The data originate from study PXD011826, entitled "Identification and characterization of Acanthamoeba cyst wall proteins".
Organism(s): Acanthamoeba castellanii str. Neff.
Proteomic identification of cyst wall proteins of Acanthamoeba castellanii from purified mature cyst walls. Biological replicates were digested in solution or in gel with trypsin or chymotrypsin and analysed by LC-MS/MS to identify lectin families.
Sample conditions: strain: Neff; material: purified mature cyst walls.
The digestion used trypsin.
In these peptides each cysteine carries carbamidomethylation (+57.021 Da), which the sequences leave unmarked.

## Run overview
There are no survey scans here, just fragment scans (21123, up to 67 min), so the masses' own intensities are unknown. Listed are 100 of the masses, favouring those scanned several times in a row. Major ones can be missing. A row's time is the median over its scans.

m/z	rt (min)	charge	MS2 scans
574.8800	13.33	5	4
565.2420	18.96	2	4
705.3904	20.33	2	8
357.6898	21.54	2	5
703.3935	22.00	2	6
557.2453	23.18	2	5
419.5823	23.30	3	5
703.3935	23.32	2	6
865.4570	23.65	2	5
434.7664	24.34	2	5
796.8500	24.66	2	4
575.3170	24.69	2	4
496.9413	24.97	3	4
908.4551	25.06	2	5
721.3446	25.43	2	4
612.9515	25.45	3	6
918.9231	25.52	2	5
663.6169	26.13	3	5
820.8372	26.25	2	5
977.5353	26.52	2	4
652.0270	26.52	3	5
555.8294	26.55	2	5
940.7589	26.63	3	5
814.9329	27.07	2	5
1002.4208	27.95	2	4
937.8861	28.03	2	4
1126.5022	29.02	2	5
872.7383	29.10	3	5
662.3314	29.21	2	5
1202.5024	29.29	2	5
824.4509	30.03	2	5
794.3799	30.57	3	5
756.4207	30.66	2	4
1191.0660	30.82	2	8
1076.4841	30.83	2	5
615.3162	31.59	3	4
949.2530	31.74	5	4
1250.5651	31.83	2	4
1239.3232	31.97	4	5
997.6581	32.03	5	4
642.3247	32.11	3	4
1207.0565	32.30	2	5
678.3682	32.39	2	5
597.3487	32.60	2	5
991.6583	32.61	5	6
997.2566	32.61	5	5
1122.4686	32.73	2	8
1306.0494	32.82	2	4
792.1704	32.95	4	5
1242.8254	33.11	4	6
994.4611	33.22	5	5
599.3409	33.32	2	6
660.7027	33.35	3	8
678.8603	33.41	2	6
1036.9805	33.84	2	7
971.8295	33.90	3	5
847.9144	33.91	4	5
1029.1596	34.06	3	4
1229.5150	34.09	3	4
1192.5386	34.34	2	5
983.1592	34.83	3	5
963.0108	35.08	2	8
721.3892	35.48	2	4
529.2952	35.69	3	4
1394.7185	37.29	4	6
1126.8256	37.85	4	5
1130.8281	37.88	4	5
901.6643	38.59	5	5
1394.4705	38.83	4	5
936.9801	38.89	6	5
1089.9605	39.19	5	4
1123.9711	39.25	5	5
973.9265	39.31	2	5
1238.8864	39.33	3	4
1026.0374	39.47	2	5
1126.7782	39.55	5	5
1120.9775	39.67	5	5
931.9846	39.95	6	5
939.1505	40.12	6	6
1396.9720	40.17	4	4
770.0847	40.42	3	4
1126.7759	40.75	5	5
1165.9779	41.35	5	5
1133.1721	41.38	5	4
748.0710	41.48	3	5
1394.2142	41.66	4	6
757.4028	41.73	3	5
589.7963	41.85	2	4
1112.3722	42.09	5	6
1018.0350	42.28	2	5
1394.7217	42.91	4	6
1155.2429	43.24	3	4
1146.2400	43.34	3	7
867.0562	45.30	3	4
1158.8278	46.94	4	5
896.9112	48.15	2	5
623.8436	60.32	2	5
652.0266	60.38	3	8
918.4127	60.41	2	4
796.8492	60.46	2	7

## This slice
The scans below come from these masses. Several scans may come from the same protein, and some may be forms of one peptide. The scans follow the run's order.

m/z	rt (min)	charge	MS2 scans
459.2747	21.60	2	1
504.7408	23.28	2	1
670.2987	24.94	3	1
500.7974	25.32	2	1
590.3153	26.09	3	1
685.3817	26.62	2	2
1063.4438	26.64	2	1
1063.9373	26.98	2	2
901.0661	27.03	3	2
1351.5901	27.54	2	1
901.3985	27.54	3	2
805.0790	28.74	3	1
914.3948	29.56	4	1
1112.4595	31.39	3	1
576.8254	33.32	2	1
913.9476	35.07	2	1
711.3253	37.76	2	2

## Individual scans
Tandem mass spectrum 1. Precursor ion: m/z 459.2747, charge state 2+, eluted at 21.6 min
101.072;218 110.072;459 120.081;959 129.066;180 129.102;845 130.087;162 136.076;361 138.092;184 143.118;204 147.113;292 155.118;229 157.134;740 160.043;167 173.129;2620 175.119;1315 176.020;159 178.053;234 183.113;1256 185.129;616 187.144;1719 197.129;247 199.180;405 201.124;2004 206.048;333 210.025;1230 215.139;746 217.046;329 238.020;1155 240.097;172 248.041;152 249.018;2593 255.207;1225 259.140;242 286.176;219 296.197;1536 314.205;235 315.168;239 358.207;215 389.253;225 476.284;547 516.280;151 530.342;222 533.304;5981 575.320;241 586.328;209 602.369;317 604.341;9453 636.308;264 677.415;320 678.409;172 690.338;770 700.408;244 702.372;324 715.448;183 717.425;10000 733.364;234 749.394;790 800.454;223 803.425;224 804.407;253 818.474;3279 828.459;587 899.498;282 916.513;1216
Best candidate: VTLAGSLTR
Confidence: 99%
Next best: none in contention
From: F-actin-capping protein subunit beta (ACA1_333210, L8HJ59)
Annotated peaks:
- 101.072: int(AG-CO)
- 129.066: int(AG)
- 157.134: int(LA-CO)
- 173.129: a(2)
- 175.119: y(1)
- 183.113: b(2)-H2O
- 185.129: int(LA)
- 187.144: int(TL-CO)
- 197.129: int(TL-H2O)
- 201.124: b(2)
- 215.139: int(TL)
- 259.140: y(2)-NH3
- 286.176: int(TLA)
- 296.197: b(3)-H2O
- 314.205: b(3)
- 389.253: y(3)
- 476.284: y(4)
- 516.280: y(5)-NH3
- 533.304: y(5)
- 586.328: y(6)-H2O
- 604.341: y(6)
- 717.425: y(7)
- 818.474: y(8)

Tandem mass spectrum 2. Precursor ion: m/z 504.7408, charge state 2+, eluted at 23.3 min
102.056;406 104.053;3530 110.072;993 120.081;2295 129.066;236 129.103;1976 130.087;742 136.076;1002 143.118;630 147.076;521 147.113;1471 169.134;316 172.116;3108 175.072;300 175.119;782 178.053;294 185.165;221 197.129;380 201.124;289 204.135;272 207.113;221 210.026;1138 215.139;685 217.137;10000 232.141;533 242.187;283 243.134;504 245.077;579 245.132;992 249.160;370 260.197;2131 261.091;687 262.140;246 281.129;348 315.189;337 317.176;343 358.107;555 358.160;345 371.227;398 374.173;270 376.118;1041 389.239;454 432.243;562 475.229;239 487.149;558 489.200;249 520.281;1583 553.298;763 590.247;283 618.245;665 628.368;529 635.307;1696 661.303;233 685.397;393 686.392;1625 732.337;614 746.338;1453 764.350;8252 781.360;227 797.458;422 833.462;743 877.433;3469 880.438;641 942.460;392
Best candidate: MIEDMELK
Confidence: 99%
Next best: none in contention
From: F-actin-capping protein subunit beta (ACA1_333210, L8HJ59)
Annotated peaks:
- 102.056: Imm-E
- 104.053: Imm-M
- 129.103: y(1)-H2O
- 130.087: y(1)-NH3
- 147.113: y(1)
- 215.139: int(IE-CO)
- 217.137: a(2)
- 242.187: y(2)-H2O
- 243.134: int(IE)
- 245.077: int(ED)
- 245.132: b(2)
- 260.197: y(2)
- 261.091: int(ME)
- 358.107: int(EDM-H2O)
- 358.160: int(IED)
- 371.227: y(3)-H2O
- 374.173: b(3)
- 376.118: int(EDM)
- 389.239: y(3)
- 489.200: b(4)
- 520.281: y(4)
- 635.307: y(5)
- 746.338: y(6)-H2O
- 764.350: y(6)
- 877.433: y(7)

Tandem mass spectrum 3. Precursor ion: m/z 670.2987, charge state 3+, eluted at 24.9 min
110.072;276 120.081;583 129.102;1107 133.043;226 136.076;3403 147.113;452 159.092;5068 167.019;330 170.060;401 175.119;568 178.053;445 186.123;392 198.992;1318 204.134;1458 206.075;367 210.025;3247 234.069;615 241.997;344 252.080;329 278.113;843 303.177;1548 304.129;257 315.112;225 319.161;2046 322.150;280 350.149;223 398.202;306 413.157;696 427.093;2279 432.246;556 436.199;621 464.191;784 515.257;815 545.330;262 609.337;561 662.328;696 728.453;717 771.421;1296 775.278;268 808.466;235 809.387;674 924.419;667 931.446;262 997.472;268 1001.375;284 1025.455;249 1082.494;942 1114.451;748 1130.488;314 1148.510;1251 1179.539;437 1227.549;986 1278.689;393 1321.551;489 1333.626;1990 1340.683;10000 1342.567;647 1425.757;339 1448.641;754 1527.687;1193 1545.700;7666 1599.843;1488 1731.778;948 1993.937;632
Best candidate: GGYWPDGKGCCPELIN(deam)GK
Confidence: 99%
Next best: none in contention
From: Uncharacterized protein (ACA1_117050, L8H4T8)
Annotated peaks:
- 129.102: y(1)-H2O
- 133.043: Imm-C(cam)
- 136.076: Imm-Y
- 147.113: y(1)
- 159.092: Imm-W
- 186.123: y(2)-H2O
- 204.134: y(2)
- 278.113: b(3)
- 319.161: y(3)
- 350.149: int(YW)
- 398.202: int(PDGK)
- 432.246: y(4)
- 436.199: a(4)
- 464.191: b(4)
- 545.330: y(5)
- 771.421: y(7)
- 931.446: y(8)
- 1130.488: y(10)-H2O
- 1148.510: y(10)
- 1333.626: y(12)
- 1448.641: y(13)
- 1527.687: y(14)-H2O
- 1545.700: y(14)
- 1731.778: y(15)

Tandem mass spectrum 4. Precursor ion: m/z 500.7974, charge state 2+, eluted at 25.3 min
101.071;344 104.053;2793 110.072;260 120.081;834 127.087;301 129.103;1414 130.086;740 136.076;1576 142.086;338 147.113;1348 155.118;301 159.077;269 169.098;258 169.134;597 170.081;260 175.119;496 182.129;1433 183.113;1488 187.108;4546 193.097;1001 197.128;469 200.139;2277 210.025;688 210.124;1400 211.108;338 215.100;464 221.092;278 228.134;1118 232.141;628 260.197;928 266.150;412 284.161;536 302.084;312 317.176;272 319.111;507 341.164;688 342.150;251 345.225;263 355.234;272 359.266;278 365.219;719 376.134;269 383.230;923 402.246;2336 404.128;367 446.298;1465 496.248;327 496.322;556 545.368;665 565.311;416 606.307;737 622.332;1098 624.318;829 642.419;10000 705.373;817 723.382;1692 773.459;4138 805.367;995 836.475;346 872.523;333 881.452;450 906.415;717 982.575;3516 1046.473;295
Best candidate: QVMPVSVLK
Confidence: 99%
Next best: none in contention
From: F-actin-capping protein subunit beta (ACA1_333210, L8HJ59)
Annotated peaks:
- 101.071: a(1)
- 104.053: Imm-M
- 129.103: y(1)-H2O
- 130.086: y(1)-NH3
- 147.113: y(1)
- 169.098: int(VS-H2O)
- 169.134: int(PV-CO)
- 187.108: int(VS)
- 197.128: int(PV)
- 200.139: a(2)
- 210.124: b(2)-H2O
- 211.108: b(2)-NH3
- 228.134: b(2)
- 260.197: y(2)
- 266.150: int(PVS-H2O)
- 284.161: int(PVS)
- 341.164: b(3)-H2O
- 342.150: b(3)-NH3
- 359.266: y(3)
- 383.230: int(PVSV)
- 446.298: y(4)
- 545.368: y(5)
- 624.318: b(6)-H2O
- 642.419: y(6)
- 723.382: b(7)-H2O
- 773.459: y(7)
- 836.475: b(8)-H2O
- 872.523: y(8)

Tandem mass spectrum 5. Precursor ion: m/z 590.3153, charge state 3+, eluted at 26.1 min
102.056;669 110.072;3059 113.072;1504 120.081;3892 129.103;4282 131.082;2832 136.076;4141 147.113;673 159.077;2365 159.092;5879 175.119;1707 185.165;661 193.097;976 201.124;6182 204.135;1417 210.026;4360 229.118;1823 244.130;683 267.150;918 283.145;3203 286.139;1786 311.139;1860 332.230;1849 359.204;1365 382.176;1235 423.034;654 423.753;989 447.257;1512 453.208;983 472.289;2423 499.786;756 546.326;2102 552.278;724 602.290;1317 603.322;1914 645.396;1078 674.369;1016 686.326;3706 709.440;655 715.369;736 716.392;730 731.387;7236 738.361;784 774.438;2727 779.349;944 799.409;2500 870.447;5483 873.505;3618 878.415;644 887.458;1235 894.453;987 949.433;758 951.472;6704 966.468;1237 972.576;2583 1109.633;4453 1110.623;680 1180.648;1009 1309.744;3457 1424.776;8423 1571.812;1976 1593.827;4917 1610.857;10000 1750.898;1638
Best candidate: GTWDSIHVVEVVDKGK
Confidence: 99%
Next best: none in contention
From: F-actin-capping protein subunit beta (ACA1_333210, L8HJ59)
Annotated peaks:
- 102.056: Imm-E
- 110.072: Imm-H
- 129.103: y(1)-H2O
- 131.082: a(2)
- 147.113: y(1)
- 159.077: b(2)
- 159.092: Imm-W
- 201.124: int(SI)
- 204.135: y(2)
- 244.130: int(DK)
- 332.230: y(3)
- 447.257: y(4)
- 453.208: int(DSIH)
- 546.326: y(5)
- 645.396: y(6)
- 774.438: y(7)
- 779.349: b(7)-H2O
- 873.505: y(8)
- 878.415: b(8)-H2O
- 972.576: y(9)
- 1109.633: y(10)
- 1309.744: y(12)
- 1424.776: y(13)
- 1593.827: y(14)-NH3
- 1610.857: y(14)
Another precursor seems to contribute: DIGYGAMPLSR, 2+, precursor 590.29. Ions: y(1) 175.119, b(2) 229.118, b(3) 286.139, y(4) 472.289, y(6) 674.369, y(7) 731.387, y(8) 894.453, y(9) 951.472

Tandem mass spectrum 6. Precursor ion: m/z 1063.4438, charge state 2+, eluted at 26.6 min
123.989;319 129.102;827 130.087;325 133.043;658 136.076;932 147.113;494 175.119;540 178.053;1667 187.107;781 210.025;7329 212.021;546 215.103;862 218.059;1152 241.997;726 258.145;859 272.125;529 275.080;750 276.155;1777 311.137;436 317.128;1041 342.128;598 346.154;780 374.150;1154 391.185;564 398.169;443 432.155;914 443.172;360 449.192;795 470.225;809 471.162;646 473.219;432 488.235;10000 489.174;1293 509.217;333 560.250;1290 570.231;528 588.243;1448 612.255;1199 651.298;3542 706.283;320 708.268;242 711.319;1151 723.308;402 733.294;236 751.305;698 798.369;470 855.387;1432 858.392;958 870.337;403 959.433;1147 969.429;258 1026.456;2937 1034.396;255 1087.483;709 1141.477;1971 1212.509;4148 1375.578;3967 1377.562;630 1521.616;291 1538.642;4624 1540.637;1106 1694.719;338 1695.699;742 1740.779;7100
Best candidate: DVGCGVYYADGNGFYPDEK
Confidence: 99%
Next best: none in contention
From: Uncharacterized protein (ACA1_117050, L8H4T8)
Annotated peaks:
- 129.102: y(1)-H2O
- 130.087: y(1)-NH3
- 133.043: Imm-C(cam)
- 136.076: Imm-Y
- 147.113: y(1)
- 187.107: a(2)
- 215.103: b(2)
- 218.059: int(GC)
- 258.145: y(2)-H2O
- 272.125: b(3)
- 275.080: int(GCG)
- 276.155: y(2)
- 311.137: int(FY)
- 317.128: int(VGC)
- 342.128: int(PDE)
- 374.150: int(VGCG)
- 391.185: y(3)
- 398.169: int(YYA)
- 432.155: b(4)
- 470.225: y(4)-H2O
- 471.162: b(5)-H2O
- 488.235: y(4)
- 489.174: b(5)
- 560.250: a(6)
- 570.231: b(6)-H2O
- 588.243: b(6)
- 651.298: y(5)
- 723.308: a(7)
- 733.294: b(7)-H2O
- 751.305: b(7)
- 798.369: y(6)
- 855.387: y(7)
- 969.429: y(8)
- 1026.456: y(9)
- 1141.477: y(10)
- 1212.509: y(11)
- 1375.578: y(12)
- 1521.616: y(13)-NH3
- 1538.642: y(13)
- 1694.719: y(15)

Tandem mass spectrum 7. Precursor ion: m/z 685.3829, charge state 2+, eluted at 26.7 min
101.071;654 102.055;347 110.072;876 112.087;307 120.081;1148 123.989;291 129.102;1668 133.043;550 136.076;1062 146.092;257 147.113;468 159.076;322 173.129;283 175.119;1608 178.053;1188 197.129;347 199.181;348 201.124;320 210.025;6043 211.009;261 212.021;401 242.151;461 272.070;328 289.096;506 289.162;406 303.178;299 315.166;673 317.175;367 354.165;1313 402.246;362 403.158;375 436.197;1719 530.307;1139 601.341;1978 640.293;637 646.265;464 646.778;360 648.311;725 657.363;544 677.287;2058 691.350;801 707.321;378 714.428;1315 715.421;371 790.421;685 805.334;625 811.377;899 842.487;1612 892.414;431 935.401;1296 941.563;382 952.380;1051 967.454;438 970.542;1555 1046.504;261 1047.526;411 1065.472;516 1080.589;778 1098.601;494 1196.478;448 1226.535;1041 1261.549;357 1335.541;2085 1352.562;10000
Best candidate: SALQQQIAGAIGGR
Confidence: 99%
Next best: none in contention
From: F-actin-capping protein subunit beta (ACA1_333210, L8HJ59)
Annotated peaks:
- 101.071: Imm-Q
- 112.087: Imm-R-NH3
- 159.076: b(2)
- 175.119: y(1)
- 289.162: y(3)
- 402.246: y(4)
- 530.307: y(6)
- 601.341: y(7)
- 714.428: y(8)
- 842.487: y(9)
- 970.542: y(10)
- 1098.601: y(11)

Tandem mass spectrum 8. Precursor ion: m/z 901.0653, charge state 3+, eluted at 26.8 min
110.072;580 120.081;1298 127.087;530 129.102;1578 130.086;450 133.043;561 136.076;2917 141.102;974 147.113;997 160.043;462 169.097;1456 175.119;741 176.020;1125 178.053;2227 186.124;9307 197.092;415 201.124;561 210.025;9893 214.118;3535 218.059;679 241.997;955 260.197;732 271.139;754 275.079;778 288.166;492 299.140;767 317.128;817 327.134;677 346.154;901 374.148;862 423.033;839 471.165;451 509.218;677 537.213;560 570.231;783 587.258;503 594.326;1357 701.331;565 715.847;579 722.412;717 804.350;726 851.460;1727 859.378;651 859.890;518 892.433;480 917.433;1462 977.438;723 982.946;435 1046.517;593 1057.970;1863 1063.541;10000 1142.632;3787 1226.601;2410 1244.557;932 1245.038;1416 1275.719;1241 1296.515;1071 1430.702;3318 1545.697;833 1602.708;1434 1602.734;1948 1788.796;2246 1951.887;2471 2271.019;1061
Relative to scan 6, this peptide measures about 575.30 Da heavier. Shared peaks include scan 6's y(1). Moved by the same mass: that scan's y(2) to 851.460 (y(7) here), y(4) to 1063.541 (y(9) here), y(5) to 1226.601 (y(10) here), y(7) to 1430.702 (y(12) here).
Best candidate: DVGCGVYYADGNGFYPDEKGNYLK
Confidence: 90%
Next best: none in contention
From: Uncharacterized protein (ACA1_117050, L8H4T8)
Annotated peaks:
- 120.081: Imm-F
- 129.102: y(1)-H2O
- 130.086: y(1)-NH3
- 133.043: Imm-C(cam)
- 136.076: Imm-Y
- 147.113: y(1)
- 197.092: b(2)-H2O
- 260.197: y(2)
- 275.079: int(GCG)
- 317.128: int(VGC)
- 374.148: int(VGCG)
- 471.165: b(5)-H2O
- 570.231: b(6)-H2O
- 594.326: y(5)
- 715.847: y(12)++
- 722.412: y(6)
- 851.460: y(7)
- 1046.517: y(9)-NH3
- 1063.541: y(9)
- 1226.601: y(10)
- 1430.702: y(12)

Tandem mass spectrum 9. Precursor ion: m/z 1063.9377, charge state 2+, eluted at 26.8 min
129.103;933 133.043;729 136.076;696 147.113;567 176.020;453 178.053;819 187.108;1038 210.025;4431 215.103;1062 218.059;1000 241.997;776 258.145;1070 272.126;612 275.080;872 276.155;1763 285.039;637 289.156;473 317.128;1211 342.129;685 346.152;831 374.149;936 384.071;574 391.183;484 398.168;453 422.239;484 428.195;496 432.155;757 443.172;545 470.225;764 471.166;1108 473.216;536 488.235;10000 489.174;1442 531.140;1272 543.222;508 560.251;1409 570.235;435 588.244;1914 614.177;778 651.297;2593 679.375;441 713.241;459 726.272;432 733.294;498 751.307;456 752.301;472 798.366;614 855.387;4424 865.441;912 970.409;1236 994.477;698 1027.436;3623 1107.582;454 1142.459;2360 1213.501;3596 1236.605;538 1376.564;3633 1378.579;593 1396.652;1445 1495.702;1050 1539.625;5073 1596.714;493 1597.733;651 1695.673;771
Against scan 6, this peptide measures about 0.99 Da heavier. The peaks in common include that scan's b(7), y(1), y(2), y(3), y(4), y(5), y(6) and y(7). Moved by the same mass: scan 6's y(8) to 970.409, y(9) to 1027.436, y(10) to 1142.459, y(11) to 1213.501, y(12) to 1376.564.
Best candidate: DVGCGVYYADGN(deam)GFYPDEK
Confidence: 99%
Next best: none in contention
From: Uncharacterized protein (ACA1_117050, L8H4T8)
Annotated peaks:
- 129.103: y(1)-H2O
- 133.043: Imm-C(cam)
- 136.076: Imm-Y
- 147.113: y(1)
- 187.108: a(2)
- 215.103: b(2)
- 218.059: int(GC)
- 258.145: y(2)-H2O
- 272.126: b(3)
- 275.080: int(GCG)
- 276.155: y(2)
- 317.128: int(VGC)
- 342.129: int(PDE)
- 374.149: int(VGCG)
- 391.183: y(3)
- 398.168: int(YYA)
- 432.155: b(4)
- 470.225: y(4)-H2O
- 471.166: b(5)-H2O
- 488.235: y(4)
- 489.174: b(5)
- 560.251: a(6)
- 570.235: b(6)-H2O
- 588.244: b(6)
- 651.297: y(5)
- 733.294: b(7)-H2O
- 751.307: b(7)
- 798.366: y(6)
- 855.387: y(7)
- 970.409: y(8)
- 1027.436: y(9)
- 1142.459: y(10)
- 1213.501: y(11)
- 1376.564: y(12)
- 1539.625: y(13)

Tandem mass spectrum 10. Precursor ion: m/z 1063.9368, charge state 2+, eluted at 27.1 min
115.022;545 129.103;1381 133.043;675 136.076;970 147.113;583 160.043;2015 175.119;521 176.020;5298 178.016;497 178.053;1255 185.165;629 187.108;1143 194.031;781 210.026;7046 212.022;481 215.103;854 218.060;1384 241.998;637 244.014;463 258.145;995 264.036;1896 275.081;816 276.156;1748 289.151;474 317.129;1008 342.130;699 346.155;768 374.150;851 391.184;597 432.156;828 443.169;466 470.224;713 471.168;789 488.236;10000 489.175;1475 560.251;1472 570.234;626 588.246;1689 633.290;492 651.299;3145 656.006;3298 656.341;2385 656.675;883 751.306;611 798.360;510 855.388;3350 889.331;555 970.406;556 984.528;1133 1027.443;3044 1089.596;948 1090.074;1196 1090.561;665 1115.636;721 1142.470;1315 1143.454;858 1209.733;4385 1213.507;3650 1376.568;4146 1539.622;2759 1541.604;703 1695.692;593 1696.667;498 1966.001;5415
Same precursor as scan 9 and at about the same time. Recurring here: that scan's y(6), y(7), y(8), y(9), y(10), y(11), y(12) and y(13).
Best candidate: DVGCGVYYADGN(deam)GFYPDEK
Confidence: 98%
Next best: none in contention
From: Uncharacterized protein (ACA1_117050, L8H4T8)
Annotated peaks:
- 129.103: y(1)-H2O
- 133.043: Imm-C(cam)
- 136.076: Imm-Y
- 147.113: y(1)
- 187.108: a(2)
- 215.103: b(2)
- 218.060: int(GC)
- 258.145: y(2)-H2O
- 275.081: int(GCG)
- 276.156: y(2)
- 317.129: int(VGC)
- 342.130: int(PDE)
- 374.150: y(3)-NH3
- 391.184: y(3)
- 432.156: b(4)
- 470.224: y(4)-H2O
- 471.168: b(5)-H2O
- 488.236: y(4)
- 489.175: b(5)
- 560.251: a(6)
- 570.234: b(6)-H2O
- 588.246: b(6)
- 633.290: y(5)-H2O
- 651.299: y(5)
- 751.306: b(7)
- 798.360: y(6)
- 855.388: y(7)
- 970.406: y(8)
- 1027.443: y(9)
- 1142.470: y(10)
- 1213.507: y(11)
- 1376.568: y(12)
- 1539.622: y(13)
- 1695.692: y(15)

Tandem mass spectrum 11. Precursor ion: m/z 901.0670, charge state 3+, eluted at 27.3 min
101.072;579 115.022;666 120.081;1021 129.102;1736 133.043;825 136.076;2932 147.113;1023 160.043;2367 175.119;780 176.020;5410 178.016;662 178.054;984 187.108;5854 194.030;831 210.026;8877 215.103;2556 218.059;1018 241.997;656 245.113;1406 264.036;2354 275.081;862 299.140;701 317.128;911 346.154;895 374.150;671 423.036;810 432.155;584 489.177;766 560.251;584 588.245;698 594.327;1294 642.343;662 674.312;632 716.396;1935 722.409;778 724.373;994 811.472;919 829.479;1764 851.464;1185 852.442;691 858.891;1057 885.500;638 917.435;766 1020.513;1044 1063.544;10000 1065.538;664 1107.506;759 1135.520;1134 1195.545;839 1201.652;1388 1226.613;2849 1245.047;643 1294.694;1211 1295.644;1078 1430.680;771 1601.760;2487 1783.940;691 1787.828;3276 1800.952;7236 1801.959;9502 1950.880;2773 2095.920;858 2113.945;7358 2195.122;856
The same precursor as scan 8 and at about the same time. The peaks in common include scan 8's y(1), y(5), y(7), y(9), y(10) and y(12).
Best candidate: DVGCGVYYADGNGFYPDEKGNYLK
Confidence: 99%
Next best: none in contention
From: Uncharacterized protein (ACA1_117050, L8H4T8)
Annotated peaks:
- 120.081: Imm-F
- 129.102: y(1)-H2O
- 133.043: Imm-C(cam)
- 136.076: Imm-Y
- 147.113: y(1)
- 187.108: a(2)
- 215.103: b(2)
- 218.059: int(GC)
- 275.081: int(GCG)
- 317.128: int(VGC)
- 374.150: int(VGCG)
- 432.155: b(4)
- 489.177: b(5)
- 560.251: a(6)
- 588.245: b(6)
- 594.327: y(5)
- 851.464: y(7)
- 858.891: y(15)++
- 1063.544: y(9)
- 1135.520: y(20)++
- 1226.613: y(10)
- 1430.680: y(12)
- 1601.760: y(14)
- 1787.828: y(16)
- 1950.880: y(17)
- 2095.920: y(18)-H2O
- 2113.945: y(18)

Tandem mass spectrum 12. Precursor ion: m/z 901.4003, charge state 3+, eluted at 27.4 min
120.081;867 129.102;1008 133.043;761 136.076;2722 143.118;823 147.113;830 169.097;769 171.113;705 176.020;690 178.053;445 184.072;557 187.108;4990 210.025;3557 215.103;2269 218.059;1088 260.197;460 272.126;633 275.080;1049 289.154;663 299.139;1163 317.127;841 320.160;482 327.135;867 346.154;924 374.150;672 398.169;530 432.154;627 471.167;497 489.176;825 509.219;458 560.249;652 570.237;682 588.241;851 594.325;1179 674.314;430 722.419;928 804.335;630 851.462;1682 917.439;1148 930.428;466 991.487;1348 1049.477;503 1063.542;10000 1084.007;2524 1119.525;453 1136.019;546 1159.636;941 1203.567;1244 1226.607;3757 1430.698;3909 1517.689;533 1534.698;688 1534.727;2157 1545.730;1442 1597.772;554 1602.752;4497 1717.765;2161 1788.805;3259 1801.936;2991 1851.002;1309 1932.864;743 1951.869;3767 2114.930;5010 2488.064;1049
Against scan 11, this peptide measures about 1.00 Da heavier. The peaks in common include scan 11's b(5), b(6), y(1), y(5), y(7), y(9), y(10) and y(12). Shifted by that mass, divided by the ion's charge: scan 11's y(14) to 1602.752, y(16) to 1788.805, y(17) to 1951.869, y(18) to 2114.930, y(20)++ to 1136.019.
Best candidate: DVGCGVYYADGN(deam)GFYPDEKGNYLK
Confidence: 90%
Next best: none in contention
From: Uncharacterized protein (ACA1_117050, L8H4T8)
Annotated peaks:
- 120.081: Imm-F
- 129.102: y(1)-H2O
- 133.043: Imm-C(cam)
- 136.076: Imm-Y
- 147.113: y(1)
- 187.108: a(2)
- 215.103: b(2)
- 218.059: int(GC)
- 260.197: y(2)
- 272.126: b(3)
- 275.080: int(GCG)
- 289.154: y(5)-NH3++
- 299.139: int(YY-CO)
- 317.127: int(VGC)
- 320.160: int(GVY)
- 327.135: int(YY)
- 374.150: int(VGCG)
- 398.169: int(YYA)
- 432.154: b(4)
- 471.167: b(5)-H2O
- 489.176: b(5)
- 560.249: a(6)
- 570.237: b(6)-H2O
- 588.241: b(6)
- 594.325: y(5)
- 722.419: y(6)
- 851.462: y(7)
- 1063.542: y(9)
- 1136.019: y(20)++
- 1226.607: y(10)
- 1430.698: y(12)
- 1545.730: y(13)
- 1602.752: y(14)
- 1717.765: y(15)
- 1788.805: y(16)
- 1951.869: y(17)
- 2114.930: y(18)
- 2488.064: y(22)

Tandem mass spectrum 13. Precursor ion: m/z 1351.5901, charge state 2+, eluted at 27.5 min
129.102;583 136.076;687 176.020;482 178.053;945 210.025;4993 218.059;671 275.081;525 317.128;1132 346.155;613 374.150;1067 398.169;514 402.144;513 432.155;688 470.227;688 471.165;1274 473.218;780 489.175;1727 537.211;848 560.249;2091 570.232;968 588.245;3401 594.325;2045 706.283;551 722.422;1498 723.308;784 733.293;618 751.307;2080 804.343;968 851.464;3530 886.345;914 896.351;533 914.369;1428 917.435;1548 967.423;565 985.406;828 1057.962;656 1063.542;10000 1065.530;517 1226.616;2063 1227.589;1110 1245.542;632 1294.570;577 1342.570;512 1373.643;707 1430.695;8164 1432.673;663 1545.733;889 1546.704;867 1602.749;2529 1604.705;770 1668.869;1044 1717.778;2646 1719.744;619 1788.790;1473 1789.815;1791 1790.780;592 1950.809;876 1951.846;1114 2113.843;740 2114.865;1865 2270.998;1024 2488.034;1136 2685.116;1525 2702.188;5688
The same neutral mass as scan 12, at another charge and at about the same time. Recurring here: scan 12's y(10), y(12), y(13), y(14), y(15), y(16), y(17) and y(22).
Best candidate: DVGCGVYYADGN(deam)GFYPDEKGNYLK
Confidence: 99%
Next best: none in contention
From: Uncharacterized protein (ACA1_117050, L8H4T8)
Annotated peaks:
- 129.102: y(1)-H2O
- 136.076: Imm-Y
- 218.059: int(GC)
- 275.081: int(GCG)
- 317.128: int(VGC)
- 374.150: int(VGCG)
- 398.169: int(YYA)
- 432.155: b(4)
- 470.227: int(PDEK)
- 471.165: b(5)-H2O
- 489.175: b(5)
- 560.249: a(6)
- 570.232: b(6)-H2O
- 588.245: b(6)
- 594.325: y(5)
- 722.422: y(6)
- 723.308: a(7)
- 733.293: b(7)-H2O
- 751.307: b(7)
- 851.464: y(7)
- 896.351: b(8)-H2O
- 914.369: b(8)
- 967.423: y(17)-H2O++
- 985.406: b(9)
- 1057.962: y(18)++
- 1063.542: y(9)
- 1226.616: y(10)
- 1342.570: p-H2O++
- 1430.695: y(12)
- 1545.733: y(13)
- 1602.749: y(14)
- 1717.778: y(15)
- 1788.790: y(16)
- 1951.846: y(17)
- 2270.998: y(20)
- 2488.034: y(22)
- 2702.188: p

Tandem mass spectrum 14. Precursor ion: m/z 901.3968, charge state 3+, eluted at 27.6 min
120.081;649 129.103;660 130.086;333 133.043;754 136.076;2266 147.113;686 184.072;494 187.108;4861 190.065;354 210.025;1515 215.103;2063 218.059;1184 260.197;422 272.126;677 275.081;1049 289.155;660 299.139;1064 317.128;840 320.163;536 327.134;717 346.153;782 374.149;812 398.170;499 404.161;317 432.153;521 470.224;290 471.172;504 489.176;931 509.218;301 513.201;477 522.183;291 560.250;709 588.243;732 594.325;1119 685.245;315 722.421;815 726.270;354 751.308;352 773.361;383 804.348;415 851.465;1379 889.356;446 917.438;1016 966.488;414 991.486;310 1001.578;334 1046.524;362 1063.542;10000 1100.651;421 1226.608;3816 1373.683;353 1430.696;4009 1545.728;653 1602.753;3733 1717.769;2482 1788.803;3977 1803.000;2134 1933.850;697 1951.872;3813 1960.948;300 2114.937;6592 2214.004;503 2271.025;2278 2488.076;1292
The same neutral mass as scan 13, in a different charge state and at about the same time. Shared peaks include scan 13's y(12), y(13), y(14), y(15), y(16), y(17), y(20) and y(22).
Best candidate: DVGCGVYYADGN(deam)GFYPDEKGNYLK
Confidence: 98%
Next best: none in contention
From: Uncharacterized protein (ACA1_117050, L8H4T8)
Annotated peaks:
- 120.081: Imm-F
- 129.103: y(1)-H2O
- 130.086: y(1)-NH3
- 133.043: Imm-C(cam)
- 136.076: Imm-Y
- 147.113: y(1)
- 187.108: a(2)
- 190.065: int(GC-CO)
- 215.103: b(2)
- 218.059: int(GC)
- 260.197: y(2)
- 272.126: b(3)
- 275.081: int(GCG)
- 289.155: y(5)-NH3++
- 299.139: int(YY-CO)
- 317.128: int(VGC)
- 320.163: int(GVY)
- 327.134: int(YY)
- 374.149: int(VGCG)
- 398.170: int(YYA)
- 404.161: a(4)
- 432.153: b(4)
- 470.224: int(PDEK)
- 489.176: b(5)
- 513.201: int(YYAD)
- 560.250: a(6)
- 588.243: b(6)
- 594.325: y(5)
- 722.421: y(6)
- 751.308: b(7)
- 773.361: y(13)++
- 851.465: y(7)
- 966.488: y(8)
- 1046.524: y(9)-NH3
- 1063.542: y(9)
- 1226.608: y(10)
- 1373.683: y(11)
- 1430.696: y(12)
- 1545.728: y(13)
- 1602.753: y(14)
- 1717.769: y(15)
- 1788.803: y(16)
- 1933.850: y(17)-H2O
- 1951.872: y(17)
- 2114.937: y(18)
- 2214.004: y(19)
- 2271.025: y(20)
- 2488.076: y(22)

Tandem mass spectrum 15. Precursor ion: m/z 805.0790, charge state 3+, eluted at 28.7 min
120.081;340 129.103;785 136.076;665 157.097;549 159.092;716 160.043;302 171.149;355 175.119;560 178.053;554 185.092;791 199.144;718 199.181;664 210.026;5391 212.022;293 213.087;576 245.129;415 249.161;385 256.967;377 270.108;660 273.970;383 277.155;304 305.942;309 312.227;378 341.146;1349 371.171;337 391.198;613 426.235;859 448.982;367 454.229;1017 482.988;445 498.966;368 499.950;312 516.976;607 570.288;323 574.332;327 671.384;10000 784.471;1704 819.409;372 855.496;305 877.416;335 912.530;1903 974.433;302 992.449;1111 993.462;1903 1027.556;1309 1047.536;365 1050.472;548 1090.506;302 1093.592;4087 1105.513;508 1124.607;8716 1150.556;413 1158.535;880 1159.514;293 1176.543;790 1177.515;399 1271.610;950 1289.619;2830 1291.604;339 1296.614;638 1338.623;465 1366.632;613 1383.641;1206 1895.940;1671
Best candidate: SPWTNKYDPSLPDGALPSAQLR
Confidence: 99%
Next best: none in contention
From: F-actin-capping protein subunit beta (ACA1_333210, L8HJ59)
Annotated peaks:
- 136.076: Imm-Y
- 157.097: a(2)
- 159.092: Imm-W
- 175.119: y(1)
- 185.092: b(2)
- 213.087: int(DP)
- 270.108: int(PDG)
- 341.146: int(PDGA)
- 371.171: b(3)
- 454.229: int(PDGAL)
- 574.332: y(5)
- 671.384: y(6)
- 784.471: y(7)
- 877.416: b(7)
- 912.530: y(9)
- 974.433: b(8)-H2O
- 992.449: b(8)
- 1027.556: y(10)
- 1124.607: y(11)
- 1159.514: b(10)-NH3
- 1176.543: b(10)
- 1271.610: b(11)-H2O
- 1289.619: b(11)

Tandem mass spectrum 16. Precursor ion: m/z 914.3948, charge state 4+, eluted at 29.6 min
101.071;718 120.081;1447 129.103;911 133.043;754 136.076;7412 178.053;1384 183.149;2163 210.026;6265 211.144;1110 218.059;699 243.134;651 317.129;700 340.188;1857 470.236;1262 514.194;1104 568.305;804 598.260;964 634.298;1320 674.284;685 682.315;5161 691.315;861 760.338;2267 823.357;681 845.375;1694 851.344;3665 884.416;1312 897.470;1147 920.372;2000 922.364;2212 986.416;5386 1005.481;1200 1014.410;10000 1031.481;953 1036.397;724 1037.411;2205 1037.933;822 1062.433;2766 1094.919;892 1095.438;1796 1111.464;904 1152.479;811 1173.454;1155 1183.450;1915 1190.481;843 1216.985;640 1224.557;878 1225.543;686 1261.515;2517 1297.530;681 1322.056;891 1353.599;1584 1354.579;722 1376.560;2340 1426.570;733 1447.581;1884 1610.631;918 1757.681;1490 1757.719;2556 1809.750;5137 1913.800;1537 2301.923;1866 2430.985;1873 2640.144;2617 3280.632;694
Best candidate: YRDAQGCYPIELDCGVFYADAQGCYPDEHGK
Confidence: 90%
Next best: none in contention
From: Uncharacterized protein (ACA1_117050, L8H4T8)
Annotated peaks:
- 101.071: Imm-Q
- 120.081: Imm-F
- 129.103: y(1)-H2O
- 133.043: Imm-C(cam)
- 136.076: Imm-Y
- 183.149: int(PI-CO)
- 211.144: int(PI)
- 218.059: int(GC)
- 243.134: int(IE)
- 317.129: int(CGV)
- 340.188: int(PIE)
- 470.236: y(4)
- 634.298: b(5)
- 674.284: b(6)-NH3
- 682.315: y(6)
- 691.315: b(6)
- 845.375: y(7)
- 851.344: b(7)
- 920.372: y(16)-NH3++
- 986.416: a(8)
- 1014.410: b(8)
- 1037.411: y(18)++
- 1062.433: y(9)
- 1094.919: y(19)++
- 1111.464: b(9)
- 1173.454: y(10)-NH3
- 1190.481: y(10)
- 1224.557: b(10)
- 1261.515: y(11)
- 1353.599: b(11)
- 1376.560: y(12)
- 1447.581: y(13)
- 1610.631: y(14)
- 1757.719: y(15)
- 1913.800: y(17)
- 2301.923: y(20)
- 2430.985: y(21)

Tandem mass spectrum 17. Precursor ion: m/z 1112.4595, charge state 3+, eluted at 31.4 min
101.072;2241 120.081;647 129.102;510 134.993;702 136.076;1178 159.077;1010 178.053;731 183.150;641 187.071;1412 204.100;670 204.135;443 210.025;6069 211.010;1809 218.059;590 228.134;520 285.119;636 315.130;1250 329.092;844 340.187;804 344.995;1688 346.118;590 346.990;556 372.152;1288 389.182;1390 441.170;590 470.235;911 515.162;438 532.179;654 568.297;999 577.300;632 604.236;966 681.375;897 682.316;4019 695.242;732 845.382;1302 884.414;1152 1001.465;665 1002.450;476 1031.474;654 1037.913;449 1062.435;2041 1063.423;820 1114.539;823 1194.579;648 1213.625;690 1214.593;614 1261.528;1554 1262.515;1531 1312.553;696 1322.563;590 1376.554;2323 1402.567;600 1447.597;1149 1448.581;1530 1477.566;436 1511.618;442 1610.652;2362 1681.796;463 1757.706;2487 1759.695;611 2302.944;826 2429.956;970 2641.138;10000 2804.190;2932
Compared with scan 16, this peptide measures about 319.19 Da lighter. Recurring here: that scan's y(6), y(7), y(9), y(11), y(12), y(13), y(14) and y(15).
Best candidate: DAQGCYPIELDCGVFYADAQGCYPDEHGK
Confidence: 99%
Next best: none in contention
From: Uncharacterized protein (ACA1_117050, L8H4T8)
Annotated peaks:
- 101.072: Imm-Q
- 120.081: Imm-F
- 129.102: y(1)-H2O
- 136.076: Imm-Y
- 159.077: a(2)
- 187.071: b(2)
- 204.135: y(2)
- 218.059: int(GC)
- 315.130: b(3)
- 340.187: int(PIE)
- 346.118: int(QGC)
- 372.152: b(4)
- 470.235: y(4)
- 515.162: b(5)-NH3
- 532.179: b(5)
- 568.297: int(PIELD)
- 682.316: y(6)
- 695.242: b(6)
- 845.382: y(7)
- 1062.435: y(9)
- 1261.528: y(11)
- 1312.553: y(23)-NH3++
- 1376.554: y(12)
- 1447.597: y(13)
- 1610.652: y(14)
- 1757.706: y(15)
- 2641.138: y(23)
- 2804.190: y(24)

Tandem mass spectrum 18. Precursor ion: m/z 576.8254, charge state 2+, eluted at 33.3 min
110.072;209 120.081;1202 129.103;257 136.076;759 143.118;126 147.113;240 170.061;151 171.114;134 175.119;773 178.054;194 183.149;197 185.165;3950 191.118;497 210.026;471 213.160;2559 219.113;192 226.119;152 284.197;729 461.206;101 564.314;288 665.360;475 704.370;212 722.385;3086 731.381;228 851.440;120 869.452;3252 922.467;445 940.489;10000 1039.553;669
Best candidate: LVAFGTFLER
Confidence: 99%
Next best: none in contention
From: Trehalosephosphatase (ACA1_112850, L8H469)
Annotated peaks:
- 120.081: Imm-F
- 143.118: int(VA-CO)
- 171.114: int(VA)
- 175.119: y(1)
- 185.165: a(2)
- 191.118: int(AF-CO)
- 213.160: b(2)
- 219.113: int(AF)
- 284.197: b(3)
- 564.314: y(4)
- 665.360: y(5)
- 704.370: y(6)-H2O
- 722.385: y(6)
- 851.440: y(7)-H2O
- 869.452: y(7)
- 940.489: y(8)
- 1039.553: y(9)

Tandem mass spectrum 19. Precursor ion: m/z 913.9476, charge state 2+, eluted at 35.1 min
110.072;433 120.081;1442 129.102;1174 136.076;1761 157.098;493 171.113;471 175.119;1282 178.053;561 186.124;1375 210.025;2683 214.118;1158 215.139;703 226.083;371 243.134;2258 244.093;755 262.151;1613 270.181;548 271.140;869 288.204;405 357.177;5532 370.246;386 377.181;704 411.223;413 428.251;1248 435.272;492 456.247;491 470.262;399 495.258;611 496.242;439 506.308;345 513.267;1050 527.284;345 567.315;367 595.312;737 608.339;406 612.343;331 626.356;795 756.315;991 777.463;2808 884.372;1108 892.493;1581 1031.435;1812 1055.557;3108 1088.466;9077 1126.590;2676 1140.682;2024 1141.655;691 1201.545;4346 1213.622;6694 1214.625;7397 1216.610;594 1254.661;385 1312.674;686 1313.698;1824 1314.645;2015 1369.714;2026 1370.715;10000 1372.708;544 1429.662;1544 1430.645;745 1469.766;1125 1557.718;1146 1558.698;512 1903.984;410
Best candidate: GVLGADLLGFQTYDDSR
Confidence: 99%
Next best: none in contention
From: Trehalosephosphatase (ACA1_112850, L8H469)
Annotated peaks:
- 120.081: Imm-F
- 129.102: a(2)
- 136.076: Imm-Y
- 157.098: b(2)
- 175.119: y(1)
- 244.093: int(GAD)
- 262.151: y(2)
- 270.181: b(3)
- 357.177: int(LGAD)
- 377.181: y(3)
- 495.258: b(6)-H2O
- 513.267: b(6)
- 608.339: b(7)-H2O
- 626.356: b(7)
- 756.315: y(6)
- 884.372: y(7)
- 1031.435: y(8)
- 1088.466: y(9)
- 1201.545: y(10)
- 1314.645: y(11)
- 1429.662: y(12)
- 1557.718: y(14)

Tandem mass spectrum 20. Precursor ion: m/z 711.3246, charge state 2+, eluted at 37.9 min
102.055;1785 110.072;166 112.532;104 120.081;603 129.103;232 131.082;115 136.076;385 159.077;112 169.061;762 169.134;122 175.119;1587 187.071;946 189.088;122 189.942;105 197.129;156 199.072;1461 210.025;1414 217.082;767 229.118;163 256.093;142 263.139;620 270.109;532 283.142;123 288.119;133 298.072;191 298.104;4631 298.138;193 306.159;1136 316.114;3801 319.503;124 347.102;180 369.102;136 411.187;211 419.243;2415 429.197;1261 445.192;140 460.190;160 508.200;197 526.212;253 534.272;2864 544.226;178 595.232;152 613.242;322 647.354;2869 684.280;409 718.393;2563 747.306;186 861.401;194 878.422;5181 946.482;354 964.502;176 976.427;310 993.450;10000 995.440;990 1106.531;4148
Best candidate: (ac)-GSELDCALDLMR
Confidence: 99%
Next best: none in contention
From: F-actin-capping protein subunit beta (ACA1_333210, L8HJ59)
Annotated peaks:
- 102.055: Imm-E
- 159.077: a(2)
- 169.061: b(2)-H2O
- 175.119: y(1)
- 187.071: b(2)
- 189.088: int(SE-CO)
- 199.072: int(SE-H2O)
- 217.082: int(SE)
- 229.118: int(LD)
- 288.119: a(3)
- 298.104: b(3)-H2O
- 306.159: y(2)
- 316.114: b(3)
- 347.102: int(DCA)
- 411.187: b(4)-H2O
- 419.243: y(3)
- 429.197: b(4)
- 445.192: int(SELD)
- 526.212: b(5)-H2O
- 534.272: y(4)
- 544.226: b(5)
- 647.354: y(5)
- 718.393: y(6)
- 861.401: y(7)-NH3
- 878.422: y(7)
- 976.427: y(8)-NH3
- 993.450: y(8)
- 1106.531: y(9)

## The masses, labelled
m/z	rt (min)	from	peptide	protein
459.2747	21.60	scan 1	VTLAGSLTR	F-actin-capping protein subunit beta (L8HJ59)
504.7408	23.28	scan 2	MIEDMELK	F-actin-capping protein subunit beta (L8HJ59)
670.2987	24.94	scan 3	GGYWPDGKGCCPELIN(deam)GK	Uncharacterized protein (L8H4T8)
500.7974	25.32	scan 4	QVMPVSVLK	F-actin-capping protein subunit beta (L8HJ59)
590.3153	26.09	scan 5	GTWDSIHVVEVVDKGK	F-actin-capping protein subunit beta (L8HJ59)
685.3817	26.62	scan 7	SALQQQIAGAIGGR	F-actin-capping protein subunit beta (L8HJ59)
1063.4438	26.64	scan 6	DVGCGVYYADGNGFYPDEK	Uncharacterized protein (L8H4T8)
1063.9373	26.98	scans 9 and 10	DVGCGVYYADGN(deam)GFYPDEK	Uncharacterized protein (L8H4T8)
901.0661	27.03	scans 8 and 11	DVGCGVYYADGNGFYPDEKGNYLK	Uncharacterized protein (L8H4T8)
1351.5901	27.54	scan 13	DVGCGVYYADGN(deam)GFYPDEKGNYLK	Uncharacterized protein (L8H4T8)
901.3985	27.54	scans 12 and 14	DVGCGVYYADGN(deam)GFYPDEKGNYLK	Uncharacterized protein (L8H4T8)
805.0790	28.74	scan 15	SPWTNKYDPSLPDGALPSAQLR	F-actin-capping protein subunit beta (L8HJ59)
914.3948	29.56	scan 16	YRDAQGCYPIELDCGVFYADAQGCYPDEHGK	Uncharacterized protein (L8H4T8)
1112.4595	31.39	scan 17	DAQGCYPIELDCGVFYADAQGCYPDEHGK	Uncharacterized protein (L8H4T8)
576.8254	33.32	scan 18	LVAFGTFLER	Trehalosephosphatase (L8H469)
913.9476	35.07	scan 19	GVLGADLLGFQTYDDSR	Trehalosephosphatase (L8H469)
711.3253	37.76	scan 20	(ac)-GSELDCALDLMR	F-actin-capping protein subunit beta (L8HJ59)

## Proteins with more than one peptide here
- Scans 1, 2, 4, 5, 7, 15 and 20: 7 peptides of F-actin-capping protein subunit beta (ACA1_333210, L8HJ59). These scans cover residues 2-13, 72-93, 148-163, 187-195, 222-229, 251-259 and 262-275 of its 277 residues.
- Scans 3, 6, 8, 9, 10, 11, 12, 13, 14, 16 and 17: 5 peptides of Uncharacterized protein (ACA1_117050, L8H4T8). These scans cover residues 15-32, 45-68 and 268-298 of its 320 residues.
- Scans 18 and 19: 2 peptides of Trehalosephosphatase (ACA1_112850, L8H469). These scans cover residues 251-267 and 339-348 of its 822 residues.